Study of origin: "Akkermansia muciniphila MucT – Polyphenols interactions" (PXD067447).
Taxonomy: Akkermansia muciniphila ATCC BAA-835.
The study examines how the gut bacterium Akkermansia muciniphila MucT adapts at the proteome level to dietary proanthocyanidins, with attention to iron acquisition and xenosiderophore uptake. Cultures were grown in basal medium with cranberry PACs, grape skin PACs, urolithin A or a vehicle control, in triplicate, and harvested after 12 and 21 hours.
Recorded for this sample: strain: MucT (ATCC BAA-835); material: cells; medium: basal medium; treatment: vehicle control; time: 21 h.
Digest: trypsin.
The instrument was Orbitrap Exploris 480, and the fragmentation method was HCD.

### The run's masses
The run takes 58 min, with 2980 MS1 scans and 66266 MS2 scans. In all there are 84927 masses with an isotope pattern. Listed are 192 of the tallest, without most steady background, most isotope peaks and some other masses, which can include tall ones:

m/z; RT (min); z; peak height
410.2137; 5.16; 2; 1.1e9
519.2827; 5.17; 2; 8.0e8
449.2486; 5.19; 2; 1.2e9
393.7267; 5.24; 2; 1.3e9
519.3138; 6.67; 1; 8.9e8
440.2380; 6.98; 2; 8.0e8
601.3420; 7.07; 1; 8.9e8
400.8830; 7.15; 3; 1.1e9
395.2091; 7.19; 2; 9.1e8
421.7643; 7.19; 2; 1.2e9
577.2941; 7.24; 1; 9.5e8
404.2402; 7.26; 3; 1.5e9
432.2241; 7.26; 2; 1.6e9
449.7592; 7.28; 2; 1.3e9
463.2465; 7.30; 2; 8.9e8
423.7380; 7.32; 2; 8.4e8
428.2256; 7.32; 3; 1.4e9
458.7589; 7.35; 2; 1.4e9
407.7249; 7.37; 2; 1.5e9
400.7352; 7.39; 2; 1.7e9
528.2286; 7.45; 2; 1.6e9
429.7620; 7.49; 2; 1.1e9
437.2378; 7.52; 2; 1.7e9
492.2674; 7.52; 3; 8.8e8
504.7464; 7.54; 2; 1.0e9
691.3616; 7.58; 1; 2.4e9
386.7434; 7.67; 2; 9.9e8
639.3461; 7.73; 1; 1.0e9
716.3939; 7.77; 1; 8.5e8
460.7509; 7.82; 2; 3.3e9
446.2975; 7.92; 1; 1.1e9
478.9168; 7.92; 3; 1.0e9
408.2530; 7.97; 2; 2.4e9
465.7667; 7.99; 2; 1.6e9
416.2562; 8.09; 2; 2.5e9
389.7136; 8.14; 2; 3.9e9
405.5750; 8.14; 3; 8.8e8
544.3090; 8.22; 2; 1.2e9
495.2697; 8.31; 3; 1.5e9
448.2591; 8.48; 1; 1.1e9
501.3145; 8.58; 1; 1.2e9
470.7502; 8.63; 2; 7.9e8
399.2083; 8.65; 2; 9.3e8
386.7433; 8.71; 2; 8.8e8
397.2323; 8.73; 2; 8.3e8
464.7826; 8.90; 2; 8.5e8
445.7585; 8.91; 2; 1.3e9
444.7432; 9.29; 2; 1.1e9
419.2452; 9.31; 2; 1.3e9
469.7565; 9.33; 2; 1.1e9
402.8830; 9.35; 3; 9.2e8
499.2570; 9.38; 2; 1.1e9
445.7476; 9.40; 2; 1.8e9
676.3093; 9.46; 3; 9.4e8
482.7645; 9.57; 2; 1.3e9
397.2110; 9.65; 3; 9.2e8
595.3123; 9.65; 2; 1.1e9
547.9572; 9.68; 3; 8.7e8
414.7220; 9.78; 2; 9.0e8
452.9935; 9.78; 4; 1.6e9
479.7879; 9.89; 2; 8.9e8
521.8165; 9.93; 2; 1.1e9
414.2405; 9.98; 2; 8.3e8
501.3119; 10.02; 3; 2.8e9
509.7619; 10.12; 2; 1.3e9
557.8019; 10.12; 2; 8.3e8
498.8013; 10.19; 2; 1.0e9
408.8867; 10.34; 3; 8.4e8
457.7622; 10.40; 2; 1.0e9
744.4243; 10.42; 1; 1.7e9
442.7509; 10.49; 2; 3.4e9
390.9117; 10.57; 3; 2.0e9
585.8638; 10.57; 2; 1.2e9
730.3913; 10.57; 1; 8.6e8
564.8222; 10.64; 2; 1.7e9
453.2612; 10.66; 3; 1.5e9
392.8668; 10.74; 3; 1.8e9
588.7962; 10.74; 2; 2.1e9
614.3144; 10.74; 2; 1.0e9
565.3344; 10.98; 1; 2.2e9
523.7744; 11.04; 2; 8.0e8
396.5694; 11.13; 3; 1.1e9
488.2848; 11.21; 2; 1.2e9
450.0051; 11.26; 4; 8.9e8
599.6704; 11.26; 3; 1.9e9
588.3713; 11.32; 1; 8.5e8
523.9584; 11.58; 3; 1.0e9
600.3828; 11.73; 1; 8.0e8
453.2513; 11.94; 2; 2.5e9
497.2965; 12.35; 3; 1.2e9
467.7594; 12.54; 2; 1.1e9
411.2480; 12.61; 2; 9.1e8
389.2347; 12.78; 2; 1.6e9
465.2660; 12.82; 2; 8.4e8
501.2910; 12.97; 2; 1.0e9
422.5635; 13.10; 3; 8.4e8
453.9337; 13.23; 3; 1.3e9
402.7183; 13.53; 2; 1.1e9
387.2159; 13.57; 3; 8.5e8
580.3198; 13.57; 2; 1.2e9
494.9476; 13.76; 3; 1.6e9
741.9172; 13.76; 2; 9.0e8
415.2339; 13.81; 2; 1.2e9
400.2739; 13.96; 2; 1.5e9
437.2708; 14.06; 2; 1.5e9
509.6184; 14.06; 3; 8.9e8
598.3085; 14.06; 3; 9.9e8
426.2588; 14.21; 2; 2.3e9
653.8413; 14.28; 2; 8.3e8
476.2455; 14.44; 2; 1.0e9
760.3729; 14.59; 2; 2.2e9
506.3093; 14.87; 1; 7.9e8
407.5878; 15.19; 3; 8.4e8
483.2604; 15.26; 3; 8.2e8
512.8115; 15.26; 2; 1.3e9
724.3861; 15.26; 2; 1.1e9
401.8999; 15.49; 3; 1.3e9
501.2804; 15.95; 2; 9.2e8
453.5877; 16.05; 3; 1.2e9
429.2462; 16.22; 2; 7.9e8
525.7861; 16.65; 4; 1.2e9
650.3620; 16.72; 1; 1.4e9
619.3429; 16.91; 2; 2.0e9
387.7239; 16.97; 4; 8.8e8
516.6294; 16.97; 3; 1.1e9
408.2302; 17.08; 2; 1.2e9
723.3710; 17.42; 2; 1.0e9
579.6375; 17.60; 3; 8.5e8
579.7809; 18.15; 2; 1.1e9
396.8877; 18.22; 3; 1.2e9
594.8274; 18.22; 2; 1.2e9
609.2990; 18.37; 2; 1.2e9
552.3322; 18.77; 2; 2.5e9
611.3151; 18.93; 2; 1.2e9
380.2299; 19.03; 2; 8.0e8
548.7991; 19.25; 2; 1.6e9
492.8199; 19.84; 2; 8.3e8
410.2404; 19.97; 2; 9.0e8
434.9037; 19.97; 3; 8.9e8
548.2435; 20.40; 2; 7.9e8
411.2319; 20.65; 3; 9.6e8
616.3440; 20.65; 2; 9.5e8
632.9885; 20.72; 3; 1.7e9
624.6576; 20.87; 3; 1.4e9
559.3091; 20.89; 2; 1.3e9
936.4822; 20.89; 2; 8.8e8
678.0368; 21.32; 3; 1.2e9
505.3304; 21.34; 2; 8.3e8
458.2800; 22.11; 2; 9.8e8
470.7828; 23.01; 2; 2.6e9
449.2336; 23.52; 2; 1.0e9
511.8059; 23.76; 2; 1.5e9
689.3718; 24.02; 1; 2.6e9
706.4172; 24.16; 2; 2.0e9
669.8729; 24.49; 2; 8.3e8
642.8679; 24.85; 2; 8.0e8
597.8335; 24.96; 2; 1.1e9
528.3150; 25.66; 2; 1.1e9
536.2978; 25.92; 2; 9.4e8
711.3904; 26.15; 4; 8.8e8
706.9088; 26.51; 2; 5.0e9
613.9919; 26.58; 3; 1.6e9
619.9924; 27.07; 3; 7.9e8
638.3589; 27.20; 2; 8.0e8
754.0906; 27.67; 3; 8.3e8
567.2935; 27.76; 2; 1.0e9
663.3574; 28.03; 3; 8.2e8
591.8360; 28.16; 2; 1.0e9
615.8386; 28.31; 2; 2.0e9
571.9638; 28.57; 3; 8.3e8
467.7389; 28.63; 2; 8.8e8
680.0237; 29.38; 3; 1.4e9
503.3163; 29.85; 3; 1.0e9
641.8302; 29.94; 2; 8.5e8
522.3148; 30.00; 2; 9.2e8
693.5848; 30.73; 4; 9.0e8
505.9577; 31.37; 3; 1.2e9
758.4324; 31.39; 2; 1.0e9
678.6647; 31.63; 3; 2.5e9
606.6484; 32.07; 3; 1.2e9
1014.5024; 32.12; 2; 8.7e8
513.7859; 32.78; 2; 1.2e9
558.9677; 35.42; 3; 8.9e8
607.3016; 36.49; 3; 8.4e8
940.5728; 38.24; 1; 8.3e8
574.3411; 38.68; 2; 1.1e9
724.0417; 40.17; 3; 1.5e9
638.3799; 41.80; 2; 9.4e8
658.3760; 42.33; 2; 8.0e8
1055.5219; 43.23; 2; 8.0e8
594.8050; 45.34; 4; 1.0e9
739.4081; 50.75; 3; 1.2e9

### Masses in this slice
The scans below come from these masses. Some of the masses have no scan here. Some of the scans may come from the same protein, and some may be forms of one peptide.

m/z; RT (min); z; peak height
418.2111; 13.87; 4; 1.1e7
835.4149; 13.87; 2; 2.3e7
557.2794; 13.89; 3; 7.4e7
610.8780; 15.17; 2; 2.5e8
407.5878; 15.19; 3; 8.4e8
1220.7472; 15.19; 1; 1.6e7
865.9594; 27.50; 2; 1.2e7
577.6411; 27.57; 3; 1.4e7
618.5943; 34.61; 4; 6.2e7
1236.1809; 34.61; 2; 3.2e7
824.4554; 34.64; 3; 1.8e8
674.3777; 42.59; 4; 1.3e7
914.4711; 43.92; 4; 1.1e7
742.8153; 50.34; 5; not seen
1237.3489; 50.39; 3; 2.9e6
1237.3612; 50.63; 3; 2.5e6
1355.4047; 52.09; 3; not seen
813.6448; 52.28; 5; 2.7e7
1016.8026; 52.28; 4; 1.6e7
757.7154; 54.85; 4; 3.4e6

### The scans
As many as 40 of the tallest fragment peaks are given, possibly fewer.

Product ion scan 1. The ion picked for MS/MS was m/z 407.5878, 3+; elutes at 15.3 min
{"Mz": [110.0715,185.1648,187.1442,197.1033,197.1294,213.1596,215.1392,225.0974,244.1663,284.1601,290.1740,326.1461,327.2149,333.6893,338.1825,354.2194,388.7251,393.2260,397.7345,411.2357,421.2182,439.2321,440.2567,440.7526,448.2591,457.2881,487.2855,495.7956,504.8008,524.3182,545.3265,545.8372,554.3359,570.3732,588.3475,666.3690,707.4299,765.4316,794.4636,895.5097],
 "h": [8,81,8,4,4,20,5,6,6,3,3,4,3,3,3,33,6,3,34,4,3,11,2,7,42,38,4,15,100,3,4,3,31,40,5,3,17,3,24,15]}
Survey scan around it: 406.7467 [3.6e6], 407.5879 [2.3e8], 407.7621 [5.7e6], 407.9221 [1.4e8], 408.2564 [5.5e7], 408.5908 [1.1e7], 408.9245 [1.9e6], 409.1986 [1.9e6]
Marked peaks: 244.17 is y(2); 457.29 is y(4); 570.37 is y(5); 707.43 is y(6); 354.22 is y(6)^2; 794.46 is y(7); 397.73 is y(7)^2; 895.51 is y(8); 448.26 is y(8)^2; 504.80 is y(9)^2; 554.34 is y(10)^2; 213.16 is b(2); 440.26 is y(4)-NH3; 495.80 is y(9)-H2O^2; 545.33 is y(10)-H2O^2; 185.16 is a(2); 187.14 is internal LT-CO; 197.10 is internal SH-CO; 197.13 is internal LT-H2O; 215.14 is internal LT; 225.10 is internal SH; 326.15 is internal TSH; 327.21 is internal LGR; 338.18 is internal SHL; 439.23 is internal LTSH; 110.07 is imm H
Potential peptides:
  LVLTSHLGRPK (confidence 0.99)

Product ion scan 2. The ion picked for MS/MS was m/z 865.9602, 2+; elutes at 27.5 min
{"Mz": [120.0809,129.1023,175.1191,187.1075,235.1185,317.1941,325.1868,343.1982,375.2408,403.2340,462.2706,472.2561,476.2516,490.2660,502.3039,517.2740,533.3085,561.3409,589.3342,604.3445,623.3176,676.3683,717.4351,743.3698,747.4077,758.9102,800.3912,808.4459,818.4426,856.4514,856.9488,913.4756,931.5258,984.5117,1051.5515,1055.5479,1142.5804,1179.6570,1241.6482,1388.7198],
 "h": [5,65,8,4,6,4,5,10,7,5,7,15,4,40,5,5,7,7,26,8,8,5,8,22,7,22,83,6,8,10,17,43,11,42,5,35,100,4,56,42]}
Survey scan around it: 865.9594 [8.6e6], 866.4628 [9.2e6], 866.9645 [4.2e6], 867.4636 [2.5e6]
Marked peaks: 175.12 is y(1); 317.19 is y(3); 517.27 is y(5); 743.37 is y(7); 800.39 is y(8); 913.48 is y(9); 984.51 is y(10); 1055.55 is y(11); 1142.58 is y(12); 1241.65 is y(13); 1388.72 is y(14); 758.91 is y(15)^2; 808.45 is y(16)^2; 343.20 is b(3); 490.27 is b(4); 589.33 is b(5); 676.37 is b(6); 747.41 is b(7); 818.44 is b(8); 931.53 is b(9); 325.19 is b(3)-H2O; 472.26 is b(4)-H2O; 187.11 is a(2); 462.27 is a(4); 561.34 is a(5); 856.95 is precursor-H2O^2; 375.24 is internal VKF; 120.08 is imm F
Potential peptides:
  DVKFVSAAIGPEAEAAR (confidence 0.99)

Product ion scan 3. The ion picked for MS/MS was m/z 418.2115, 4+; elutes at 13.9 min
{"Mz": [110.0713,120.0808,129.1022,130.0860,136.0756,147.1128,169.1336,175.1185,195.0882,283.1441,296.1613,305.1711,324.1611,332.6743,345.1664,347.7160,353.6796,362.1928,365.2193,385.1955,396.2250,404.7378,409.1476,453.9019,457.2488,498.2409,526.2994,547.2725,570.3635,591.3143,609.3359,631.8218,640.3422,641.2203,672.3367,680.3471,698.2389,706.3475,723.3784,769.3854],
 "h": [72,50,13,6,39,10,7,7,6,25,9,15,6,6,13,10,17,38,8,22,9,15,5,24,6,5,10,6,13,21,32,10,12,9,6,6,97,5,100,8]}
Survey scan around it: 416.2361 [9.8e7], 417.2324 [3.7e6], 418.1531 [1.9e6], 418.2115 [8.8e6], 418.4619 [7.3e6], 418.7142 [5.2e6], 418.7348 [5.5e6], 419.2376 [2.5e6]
Marked peaks: 147.11 is y(1); 365.22 is y(3); 591.31 is y(5); 296.16 is y(5)^2; 706.35 is y(6); 353.68 is y(6)^2; 631.82 is y(11)^2; 680.35 is y(12)^2; 453.90 is y(12)^3; 129.10 is y(1)-H2O; 130.09 is y(1)-NH3; 283.14 is a(2); 120.08 is imm F; 136.08 is imm Y
Potential peptides:
  FYPGEKKNDPEFAK (confidence 0.90)

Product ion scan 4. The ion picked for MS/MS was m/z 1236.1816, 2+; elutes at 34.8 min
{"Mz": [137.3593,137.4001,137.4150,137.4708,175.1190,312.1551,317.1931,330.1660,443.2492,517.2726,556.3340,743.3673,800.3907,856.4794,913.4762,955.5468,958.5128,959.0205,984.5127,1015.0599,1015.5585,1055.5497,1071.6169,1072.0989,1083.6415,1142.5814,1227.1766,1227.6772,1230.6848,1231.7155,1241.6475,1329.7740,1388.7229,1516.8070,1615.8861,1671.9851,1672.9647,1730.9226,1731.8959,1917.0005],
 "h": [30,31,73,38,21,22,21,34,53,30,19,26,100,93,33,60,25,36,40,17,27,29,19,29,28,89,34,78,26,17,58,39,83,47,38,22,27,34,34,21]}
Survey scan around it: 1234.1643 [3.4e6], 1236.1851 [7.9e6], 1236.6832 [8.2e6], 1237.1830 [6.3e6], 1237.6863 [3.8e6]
Against scan 2, the neutral mass is about 740.44 Da heavier. Shared peaks include that scan's y(7), y(8), y(9), y(10), y(11), y(12), y(13) and y(14). Shifted by that mass: scan 2's b(3) to 1083.64 (b(10) here), b(5) to 1329.77 (b(12) here), b(9) to 1671.99 (b(16) here).
Marked peaks: 175.12 is y(1); 317.19 is y(3); 517.27 is y(5); 743.37 is y(7); 800.39 is y(8); 913.48 is y(9); 984.51 is y(10); 1055.55 is y(11); 1142.58 is y(12); 1241.65 is y(13); 1388.72 is y(14); 1516.81 is y(15); 1615.89 is y(16); 1730.92 is y(17); 958.51 is y(19)^2; 1015.06 is y(20)^2; 330.17 is b(3); 443.25 is b(4); 556.33 is b(5); 856.48 is b(8); 955.55 is b(9); 1083.64 is b(10); 1329.77 is b(12); 1671.99 is b(16); 312.16 is b(3)-H2O; 1227.18 is precursor-H2O^2; 1227.68 is precursor-NH3^2; 959.02 is y(19)^2 isotope; 1015.56 is y(20)^2 isotope
Potential peptides:
  LSELLGKDVKFVSAAIGPEAEAAR (confidence 0.99)

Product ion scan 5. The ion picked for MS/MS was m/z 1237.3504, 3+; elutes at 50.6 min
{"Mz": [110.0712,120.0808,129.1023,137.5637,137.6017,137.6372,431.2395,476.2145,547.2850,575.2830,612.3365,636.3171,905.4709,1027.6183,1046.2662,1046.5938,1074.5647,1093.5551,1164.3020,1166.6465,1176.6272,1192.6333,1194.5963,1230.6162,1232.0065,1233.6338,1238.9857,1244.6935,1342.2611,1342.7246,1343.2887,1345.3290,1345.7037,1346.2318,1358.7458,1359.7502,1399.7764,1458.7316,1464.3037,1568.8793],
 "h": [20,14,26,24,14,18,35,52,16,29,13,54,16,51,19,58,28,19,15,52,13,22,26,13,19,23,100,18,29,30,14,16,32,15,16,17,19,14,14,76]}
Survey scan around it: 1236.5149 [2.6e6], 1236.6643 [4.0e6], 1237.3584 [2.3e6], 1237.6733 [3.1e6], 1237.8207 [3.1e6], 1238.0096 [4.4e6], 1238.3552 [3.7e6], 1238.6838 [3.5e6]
Marked peaks: 431.24 is y(4); 476.21 is b(4); 575.28 is b(5); 1176.63 is b(22)^2; 1244.69 is y(11)-NH3; 547.29 is a(5); 120.08 is imm F
Potential peptides:
  VDFNVPLKDGEITNDARIVAALPTIKFLLDQGAR (confidence 0.60)

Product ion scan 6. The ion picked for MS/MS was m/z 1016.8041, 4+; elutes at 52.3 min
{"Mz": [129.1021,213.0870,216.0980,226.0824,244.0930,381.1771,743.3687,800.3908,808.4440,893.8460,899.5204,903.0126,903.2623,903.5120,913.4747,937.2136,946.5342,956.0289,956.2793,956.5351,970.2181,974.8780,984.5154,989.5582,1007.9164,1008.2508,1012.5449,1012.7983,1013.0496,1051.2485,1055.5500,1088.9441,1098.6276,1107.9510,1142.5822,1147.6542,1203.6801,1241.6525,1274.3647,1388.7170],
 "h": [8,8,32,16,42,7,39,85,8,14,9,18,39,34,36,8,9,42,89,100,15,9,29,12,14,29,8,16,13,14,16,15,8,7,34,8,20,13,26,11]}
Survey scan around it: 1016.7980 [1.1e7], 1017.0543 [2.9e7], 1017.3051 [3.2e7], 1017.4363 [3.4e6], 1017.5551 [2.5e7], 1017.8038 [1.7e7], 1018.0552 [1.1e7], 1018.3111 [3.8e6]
Relative to scan 4, this peptide measures about 1592.84 Da heavier. The peaks in common include that scan's y(7), y(8), y(9), y(10), y(11), y(12), y(13) and y(14).
Marked peaks: 743.37 is y(7); 800.39 is y(8); 913.47 is y(9); 984.52 is y(10); 1055.55 is y(11); 1142.58 is y(12); 1241.65 is y(13); 1388.72 is y(14); 808.44 is y(16)^2; 1098.63 is y(32)^3; 1147.65 is y(33)^3; 1203.68 is y(35)^3; 1274.36 is y(37)^3; 956.03 is y(37)^4; 244.09 is b(2); 974.88 is b(27)^3; 1051.25 is b(30)^3; 1088.94 is b(31)^3; 1107.95 is b(32)^3; 226.08 is b(2)-H2O; 216.10 is a(2); 1012.54 is precursor-NH3^4; 213.09 is internal PD; 381.18 is internal PDPA; 956.28 is y(37)^4 isotope; 956.54 is y(37)^4 2nd isotope; 1012.80 is precursor-NH3^4 isotope; 1013.05 is precursor-NH3^4 2nd isotope
Potential peptides:
  NEPDPAFSLKPVAARLSELLGKDVKFVSAAIGPEAEAAR (confidence 0.90)

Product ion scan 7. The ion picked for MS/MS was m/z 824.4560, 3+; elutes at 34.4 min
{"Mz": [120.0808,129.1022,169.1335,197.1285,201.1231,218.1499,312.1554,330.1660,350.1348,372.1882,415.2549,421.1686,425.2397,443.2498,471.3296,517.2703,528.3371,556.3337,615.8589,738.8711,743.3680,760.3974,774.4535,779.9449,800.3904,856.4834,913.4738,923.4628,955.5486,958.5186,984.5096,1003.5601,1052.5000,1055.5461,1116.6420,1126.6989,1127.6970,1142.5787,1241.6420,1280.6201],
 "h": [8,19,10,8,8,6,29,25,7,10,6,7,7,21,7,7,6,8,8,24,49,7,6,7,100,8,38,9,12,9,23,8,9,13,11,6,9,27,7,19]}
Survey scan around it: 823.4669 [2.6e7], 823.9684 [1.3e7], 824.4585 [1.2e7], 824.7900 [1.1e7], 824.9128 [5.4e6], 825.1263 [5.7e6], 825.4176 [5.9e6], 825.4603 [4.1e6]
Same neutral mass as scan 4, in a different charge state and at about the same time. The peaks in common include scan 4's y(7), y(8), y(9), y(10), y(11), y(12), y(13) and y(19)^2.
Marked peaks: 517.27 is y(5); 743.37 is y(7); 372.19 is y(7)^2; 800.39 is y(8); 913.47 is y(9); 984.51 is y(10); 1055.55 is y(11); 1142.58 is y(12); 1241.64 is y(13); 958.52 is y(19)^2; 201.12 is b(2); 330.17 is b(3); 443.25 is b(4); 556.33 is b(5); 856.48 is b(8); 955.55 is b(9); 615.86 is b(11)^2; 779.94 is b(15)^2; 312.16 is b(3)-H2O; 425.24 is b(4)-H2O; 415.25 is a(4); 528.34 is a(5); 120.08 is imm F
Potential peptides:
  LSELLGKDVKFVSAAIGPEAEAAR (confidence 0.99)
Probably co-isolated: ATPVDLEYWQVEKA/2 at m/z 824.92, with 218.15 is y(2); 760.40 is y(6); 923.46 is y(7); 1052.50 is y(8); 1280.62 is y(10)

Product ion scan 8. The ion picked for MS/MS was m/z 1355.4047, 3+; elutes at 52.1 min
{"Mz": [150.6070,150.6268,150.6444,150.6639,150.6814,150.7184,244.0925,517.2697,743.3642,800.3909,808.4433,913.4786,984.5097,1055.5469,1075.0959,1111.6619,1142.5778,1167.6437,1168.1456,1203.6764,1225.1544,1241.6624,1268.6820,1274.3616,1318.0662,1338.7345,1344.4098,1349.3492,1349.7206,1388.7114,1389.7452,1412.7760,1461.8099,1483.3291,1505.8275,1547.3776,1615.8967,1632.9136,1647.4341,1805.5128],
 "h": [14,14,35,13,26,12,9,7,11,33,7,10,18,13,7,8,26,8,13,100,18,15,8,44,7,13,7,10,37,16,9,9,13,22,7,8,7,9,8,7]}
Same neutral mass as scan 6, at another charge and at about the same time. Shared peaks include that scan's y(9), y(10), y(11), y(12), y(13), y(14), y(16)^2 and y(37)^3.
Marked peaks: 517.27 is y(5); 743.36 is y(7); 800.39 is y(8); 913.48 is y(9); 984.51 is y(10); 1055.55 is y(11); 1142.58 is y(12); 1241.66 is y(13); 1388.71 is y(14); 1615.90 is y(16); 808.44 is y(16)^2; 1483.33 is y(29)^2; 1547.38 is y(30)^2; 1647.43 is y(32)^2; 1274.36 is y(37)^3; 244.09 is b(2); 1075.10 is b(20)^2; 1167.64 is b(22)^2; 1225.15 is b(23)^2; 1338.73 is b(25)^2; 1461.81 is b(27)^2; 1632.91 is b(31)^2; 1349.72 is precursor-NH3^3; 1168.15 is b(22)^2 isotope
Potential peptides:
  NEPDPAFSLKPVAARLSELLGKDVKFVSAAIGPEAEAAR (confidence 0.90)

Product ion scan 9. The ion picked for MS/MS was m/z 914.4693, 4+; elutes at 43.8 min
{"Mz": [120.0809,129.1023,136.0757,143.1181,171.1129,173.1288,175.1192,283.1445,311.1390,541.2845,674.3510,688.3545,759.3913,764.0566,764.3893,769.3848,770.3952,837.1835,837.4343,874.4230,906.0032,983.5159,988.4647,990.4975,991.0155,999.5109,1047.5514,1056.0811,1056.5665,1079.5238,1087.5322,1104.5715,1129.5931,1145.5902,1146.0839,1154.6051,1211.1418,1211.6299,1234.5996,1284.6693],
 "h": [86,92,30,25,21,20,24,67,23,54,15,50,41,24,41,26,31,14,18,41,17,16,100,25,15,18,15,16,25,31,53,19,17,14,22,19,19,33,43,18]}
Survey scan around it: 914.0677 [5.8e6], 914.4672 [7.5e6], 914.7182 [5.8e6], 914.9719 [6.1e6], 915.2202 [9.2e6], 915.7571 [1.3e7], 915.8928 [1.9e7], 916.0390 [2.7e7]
Marked peaks: 175.12 is y(1); 541.28 is y(5); 688.35 is y(6); 759.39 is y(7); 874.42 is y(8); 988.46 is y(9); 1087.53 is y(10); 1234.60 is y(11); 674.35 is y(12)^2; 311.14 is b(2); 1079.52 is b(9); 1154.61 is b(21)^2; 1211.14 is b(22)^2; 1284.67 is b(23)^2; 1145.59 is b(21)-H2O^2; 1146.08 is b(21)-NH3^2; 283.14 is a(2); 143.12 is internal LG-CO; 171.11 is internal LG; 120.08 is imm F; 136.08 is imm Y
Potential peptides:
  FYPGEKKNDPEFAKSLLGNATLFVNDAFGTAHR (confidence 0.90)

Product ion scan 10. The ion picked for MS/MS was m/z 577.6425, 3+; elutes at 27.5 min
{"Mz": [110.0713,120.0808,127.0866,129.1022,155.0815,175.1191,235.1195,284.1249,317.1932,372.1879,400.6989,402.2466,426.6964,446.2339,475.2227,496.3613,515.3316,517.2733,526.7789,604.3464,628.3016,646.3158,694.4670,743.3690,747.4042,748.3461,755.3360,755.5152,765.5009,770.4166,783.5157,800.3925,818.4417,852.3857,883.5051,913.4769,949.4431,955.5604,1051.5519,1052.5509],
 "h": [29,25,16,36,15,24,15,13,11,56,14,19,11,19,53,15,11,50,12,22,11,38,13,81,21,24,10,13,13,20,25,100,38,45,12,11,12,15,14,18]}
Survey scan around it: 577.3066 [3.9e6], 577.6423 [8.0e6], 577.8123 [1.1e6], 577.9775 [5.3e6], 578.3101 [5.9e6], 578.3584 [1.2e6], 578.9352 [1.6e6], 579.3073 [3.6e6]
The same neutral mass as scan 2, in a different charge state and at about the same time. The peaks in common include that scan's b(7), b(8), y(1), y(3), y(5), y(7), y(8) and y(9).
Marked peaks: 175.12 is y(1); 317.19 is y(3); 446.23 is y(4); 517.27 is y(5); 646.32 is y(6); 743.37 is y(7); 372.19 is y(7)^2; 800.39 is y(8); 400.70 is y(8)^2; 913.48 is y(9); 747.40 is b(7); 818.44 is b(8); 628.30 is y(6)-H2O; 127.09 is internal GP-CO; 155.08 is internal GP; 284.12 is internal GPE; 120.08 is imm F
Potential peptides:
  DVKFVSAAIGPEAEAAR (confidence 0.99)

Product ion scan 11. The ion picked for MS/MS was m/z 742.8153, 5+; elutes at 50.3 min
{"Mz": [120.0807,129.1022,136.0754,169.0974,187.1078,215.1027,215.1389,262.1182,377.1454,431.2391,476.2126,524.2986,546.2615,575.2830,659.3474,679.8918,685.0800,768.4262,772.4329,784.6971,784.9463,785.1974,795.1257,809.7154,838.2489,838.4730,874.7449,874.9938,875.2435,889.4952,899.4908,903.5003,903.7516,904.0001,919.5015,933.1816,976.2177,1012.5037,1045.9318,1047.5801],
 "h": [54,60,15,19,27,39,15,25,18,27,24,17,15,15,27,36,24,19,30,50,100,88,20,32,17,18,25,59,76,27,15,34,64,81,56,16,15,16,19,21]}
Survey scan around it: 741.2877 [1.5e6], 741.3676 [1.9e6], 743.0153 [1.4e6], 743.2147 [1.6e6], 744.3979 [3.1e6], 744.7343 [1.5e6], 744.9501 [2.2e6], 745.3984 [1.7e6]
Marked peaks: 431.24 is y(4); 546.26 is y(5); 659.35 is y(6); 772.43 is y(7); 919.50 is y(8); 1047.58 is y(9); 524.30 is y(9)^2; 679.89 is y(12)^2; 685.08 is y(19)^3; 795.13 is y(22)^3; 933.18 is y(26)^3; 1045.93 is y(29)^3; 215.10 is b(2); 476.21 is b(4); 575.28 is b(5); 187.11 is a(2); 377.15 is internal DFN; 120.08 is imm F
Potential peptides:
  VDFNVPLKDGEITNDARIVAALPTIKFLLDQGAR (confidence 0.90)

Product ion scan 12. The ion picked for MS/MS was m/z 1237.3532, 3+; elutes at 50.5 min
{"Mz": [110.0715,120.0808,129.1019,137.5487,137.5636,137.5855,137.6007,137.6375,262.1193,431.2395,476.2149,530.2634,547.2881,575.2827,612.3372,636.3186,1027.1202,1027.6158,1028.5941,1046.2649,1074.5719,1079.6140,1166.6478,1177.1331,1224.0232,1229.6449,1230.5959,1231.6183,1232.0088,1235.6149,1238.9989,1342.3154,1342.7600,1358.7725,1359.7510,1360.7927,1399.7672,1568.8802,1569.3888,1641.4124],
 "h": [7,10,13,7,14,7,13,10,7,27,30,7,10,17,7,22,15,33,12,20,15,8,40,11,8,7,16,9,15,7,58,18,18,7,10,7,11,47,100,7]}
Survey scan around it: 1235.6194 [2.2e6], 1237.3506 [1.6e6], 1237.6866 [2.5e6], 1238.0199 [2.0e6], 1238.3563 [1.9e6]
The same neutral mass as scan 11, in a different charge state and at about the same time. Shared peaks include that scan's b(4), b(5) and y(4).
Marked peaks: 431.24 is y(4); 1358.77 is y(12); 1027.12 is y(19)^2; 476.21 is b(4); 575.28 is b(5); 547.29 is a(5); 120.08 is imm F; 1027.62 is y(19)^2 isotope
Potential peptides:
  VDFNVPLKDGEITNDARIVAALPTIKFLLDQGAR (confidence 0.60)

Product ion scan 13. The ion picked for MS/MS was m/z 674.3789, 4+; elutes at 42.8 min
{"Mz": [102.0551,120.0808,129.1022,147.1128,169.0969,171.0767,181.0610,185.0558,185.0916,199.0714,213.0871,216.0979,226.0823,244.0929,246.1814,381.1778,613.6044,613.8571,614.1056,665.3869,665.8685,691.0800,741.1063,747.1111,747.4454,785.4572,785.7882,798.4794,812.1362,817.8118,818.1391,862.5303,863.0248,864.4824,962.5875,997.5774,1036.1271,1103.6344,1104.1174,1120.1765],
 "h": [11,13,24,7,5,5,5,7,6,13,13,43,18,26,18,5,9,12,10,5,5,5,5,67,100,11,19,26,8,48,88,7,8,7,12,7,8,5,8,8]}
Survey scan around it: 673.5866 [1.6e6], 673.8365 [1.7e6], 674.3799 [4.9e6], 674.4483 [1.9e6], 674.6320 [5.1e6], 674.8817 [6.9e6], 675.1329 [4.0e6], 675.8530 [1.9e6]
Relative to scan 6, this peptide measures about 1369.70 Da lighter. The peaks in common include that scan's b(2). Moved by the same mass, divided by the ion's charge: scan 6's y(33)^3 to 691.08 (y(19)^3 here), y(35)^3 to 747.11 (y(21)^3 here), y(37)^3 to 817.81 (y(23)^3 here), y(37)^4 to 613.60 (y(23)^4 here).
Marked peaks: 147.11 is y(1); 246.18 is y(2); 798.48 is y(15)^2; 862.53 is y(16)^2; 962.59 is y(18)^2; 1036.13 is y(19)^2; 691.08 is y(19)^3; 1120.18 is y(21)^2; 747.11 is y(21)^3; 785.46 is y(22)^3; 817.81 is y(23)^3; 613.60 is y(23)^4; 244.09 is b(2); 129.10 is y(1)-H2O; 226.08 is b(2)-H2O; 216.10 is a(2); 169.10 is internal PA; 185.09 is internal PD-CO; 213.09 is internal PD; 381.18 is internal PDPA; 102.06 is imm E; 120.08 is imm F; 613.86 is y(23)^4 isotope; 614.11 is y(23)^4 2nd isotope; 747.45 is y(21)^3 isotope; 785.79 is y(22)^3 isotope; 818.14 is y(23)^3 isotope; 863.02 is y(16)^2 isotope
Potential peptides:
  NEPDPAFSLKPVAARLSELLGKDVK (confidence 0.90)

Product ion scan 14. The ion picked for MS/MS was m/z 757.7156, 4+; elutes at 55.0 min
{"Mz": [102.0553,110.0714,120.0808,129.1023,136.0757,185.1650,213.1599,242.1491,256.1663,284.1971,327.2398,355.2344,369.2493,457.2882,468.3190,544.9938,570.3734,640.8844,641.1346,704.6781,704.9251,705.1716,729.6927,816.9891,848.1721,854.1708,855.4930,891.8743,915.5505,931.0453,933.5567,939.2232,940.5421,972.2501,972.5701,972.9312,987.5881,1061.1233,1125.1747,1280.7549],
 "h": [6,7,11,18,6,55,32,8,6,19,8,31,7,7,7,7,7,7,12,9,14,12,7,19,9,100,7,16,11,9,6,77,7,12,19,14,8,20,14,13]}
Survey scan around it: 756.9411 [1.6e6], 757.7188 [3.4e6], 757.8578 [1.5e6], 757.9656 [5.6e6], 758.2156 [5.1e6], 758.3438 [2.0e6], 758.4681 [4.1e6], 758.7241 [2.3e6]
Relative to scan 1, the neutral mass is about 1807.09 Da heavier. The peaks in common include that scan's b(2), y(4) and y(5).
Marked peaks: 457.29 is y(4); 570.37 is y(5); 816.99 is y(15)^2; 544.99 is y(15)^3; 931.05 is y(17)^2; 987.59 is y(18)^2; 1061.12 is y(19)^2; 1125.17 is y(20)^2; 1280.75 is y(23)^2; 854.17 is y(23)^3; 891.87 is y(24)^3; 915.55 is y(25)^3; 939.22 is y(26)^3; 704.68 is y(26)^4; 972.25 is y(27)^3; 213.16 is b(2); 284.20 is b(3); 355.23 is b(4); 468.32 is b(5); 129.10 is y(1)-H2O; 185.17 is a(2); 327.24 is a(4); 242.15 is internal VAA; 256.17 is internal AAL; 110.07 is imm H; 120.08 is imm F; 704.93 is y(26)^4 isotope; 705.17 is y(26)^4 2nd isotope
Potential peptides:
  IVAALPTIKFLLDQGARLVLTSHLGRPK (confidence 0.90)

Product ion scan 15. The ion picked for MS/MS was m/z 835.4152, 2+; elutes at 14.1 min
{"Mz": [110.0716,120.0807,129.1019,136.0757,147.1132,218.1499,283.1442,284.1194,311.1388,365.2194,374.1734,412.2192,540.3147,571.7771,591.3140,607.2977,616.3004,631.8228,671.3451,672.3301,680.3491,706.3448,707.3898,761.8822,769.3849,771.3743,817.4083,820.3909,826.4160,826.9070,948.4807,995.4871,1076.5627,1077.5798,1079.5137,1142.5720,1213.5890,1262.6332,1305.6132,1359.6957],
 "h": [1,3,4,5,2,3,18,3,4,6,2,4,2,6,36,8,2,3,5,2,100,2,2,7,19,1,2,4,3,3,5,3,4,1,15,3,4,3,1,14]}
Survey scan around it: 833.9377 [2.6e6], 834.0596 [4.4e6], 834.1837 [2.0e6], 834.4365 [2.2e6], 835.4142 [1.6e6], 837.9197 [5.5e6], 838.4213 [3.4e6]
Same neutral mass as scan 3, at another charge and at about the same time. Recurring here: scan 3's y(1), y(3), y(5), y(6), y(11)^2 and y(12)^2.
Marked peaks: 147.11 is y(1); 218.15 is y(2); 365.22 is y(3); 591.31 is y(5); 706.34 is y(6); 820.39 is y(7); 948.48 is y(8); 1076.56 is y(9); 1262.63 is y(11); 631.82 is y(11)^2; 1359.70 is y(12); 680.35 is y(12)^2; 761.88 is y(13)^2; 311.14 is b(2); 1079.51 is b(9); 1305.61 is b(11); 129.10 is y(1)-H2O; 671.35 is y(12)-H2O^2; 283.14 is a(2); 826.42 is precursor-H2O^2; 826.91 is precursor-NH3^2; 374.17 is internal PEF; 412.22 is internal PGEK; 540.31 is internal PGEKK; 120.08 is imm F; 136.08 is imm Y
Potential peptides:
  FYPGEKKNDPEFAK (confidence 0.99)

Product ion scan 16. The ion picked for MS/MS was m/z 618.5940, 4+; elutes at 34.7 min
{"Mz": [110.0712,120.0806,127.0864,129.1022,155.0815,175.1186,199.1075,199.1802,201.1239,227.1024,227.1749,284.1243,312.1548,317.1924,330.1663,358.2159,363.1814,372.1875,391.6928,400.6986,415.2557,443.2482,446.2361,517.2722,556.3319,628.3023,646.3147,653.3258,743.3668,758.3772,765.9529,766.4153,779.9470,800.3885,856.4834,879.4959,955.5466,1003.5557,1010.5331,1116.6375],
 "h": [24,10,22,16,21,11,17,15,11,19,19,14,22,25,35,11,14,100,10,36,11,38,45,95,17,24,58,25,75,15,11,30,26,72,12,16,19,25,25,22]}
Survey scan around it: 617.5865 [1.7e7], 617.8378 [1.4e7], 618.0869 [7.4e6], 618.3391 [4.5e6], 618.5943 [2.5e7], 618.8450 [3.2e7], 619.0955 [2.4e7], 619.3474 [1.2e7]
The same neutral mass as scan 7, in a different charge state and at about the same time. The peaks in common include that scan's b(5), b(8), b(9), b(15)^2, y(5), y(7), y(7)^2 and y(8).
Marked peaks: 175.12 is y(1); 317.19 is y(3); 446.24 is y(4); 517.27 is y(5); 646.31 is y(6); 743.37 is y(7); 372.19 is y(7)^2; 800.39 is y(8); 400.70 is y(8)^2; 201.12 is b(2); 330.17 is b(3); 443.25 is b(4); 556.33 is b(5); 856.48 is b(8); 955.55 is b(9); 779.95 is b(15)^2; 766.42 is b(23)^3; 628.30 is y(6)-H2O; 363.18 is y(7)-H2O^2; 391.69 is y(8)-H2O^2; 312.15 is b(3)-H2O; 415.26 is a(4); 127.09 is internal GP-CO; 155.08 is internal GP; 199.11 is internal PE-CO; 199.18 is internal LL-CO; 227.10 is internal PE; 227.17 is internal LL; 284.12 is internal GPE; 120.08 is imm F
Potential peptides:
  LSELLGKDVKFVSAAIGPEAEAAR (confidence 0.99)

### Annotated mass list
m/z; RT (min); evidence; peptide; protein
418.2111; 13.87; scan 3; FYPGEKKNDPEFAK; pgk
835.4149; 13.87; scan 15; FYPGEKKNDPEFAK; pgk
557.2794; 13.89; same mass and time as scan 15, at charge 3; FYPGEKKNDPEFAK; pgk
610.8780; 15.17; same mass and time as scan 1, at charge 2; LVLTSHLGRPK; pgk
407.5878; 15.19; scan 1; LVLTSHLGRPK; pgk
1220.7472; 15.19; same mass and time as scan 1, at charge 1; LVLTSHLGRPK; pgk
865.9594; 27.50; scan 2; DVKFVSAAIGPEAEAAR; pgk
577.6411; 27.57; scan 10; DVKFVSAAIGPEAEAAR; pgk
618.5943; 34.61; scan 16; LSELLGKDVKFVSAAIGPEAEAAR; pgk
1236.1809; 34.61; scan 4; LSELLGKDVKFVSAAIGPEAEAAR; pgk
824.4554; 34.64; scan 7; LSELLGKDVKFVSAAIGPEAEAAR; pgk
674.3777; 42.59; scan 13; NEPDPAFSLKPVAARLSELLGKDVK; pgk
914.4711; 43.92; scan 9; FYPGEKKNDPEFAKSLLGNATLFVNDAFGTAHR; pgk
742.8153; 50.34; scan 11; VDFNVPLKDGEITNDARIVAALPTIKFLLDQGAR; pgk
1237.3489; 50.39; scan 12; VDFNVPLKDGEITNDARIVAALPTIKFLLDQGAR (uncertain); pgk, if the peptide is right
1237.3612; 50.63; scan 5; VDFNVPLKDGEITNDARIVAALPTIKFLLDQGAR (uncertain); pgk, if the peptide is right
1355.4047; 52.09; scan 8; NEPDPAFSLKPVAARLSELLGKDVKFVSAAIGPEAEAAR; pgk
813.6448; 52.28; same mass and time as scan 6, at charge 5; NEPDPAFSLKPVAARLSELLGKDVKFVSAAIGPEAEAAR; pgk
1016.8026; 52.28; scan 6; NEPDPAFSLKPVAARLSELLGKDVKFVSAAIGPEAEAAR; pgk
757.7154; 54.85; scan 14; IVAALPTIKFLLDQGARLVLTSHLGRPK; pgk

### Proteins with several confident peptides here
- Scans 1, 2, 3, 4, 6, 7, 8, 9, 10, 11, 13, 14, 15 and 16: 9 peptides of Phosphoglycerate kinase (pgk, B2UKW8). These scans cover residues 20-103 and 119-151 of its 403 residues. Scans 5 and 12 may belong here too.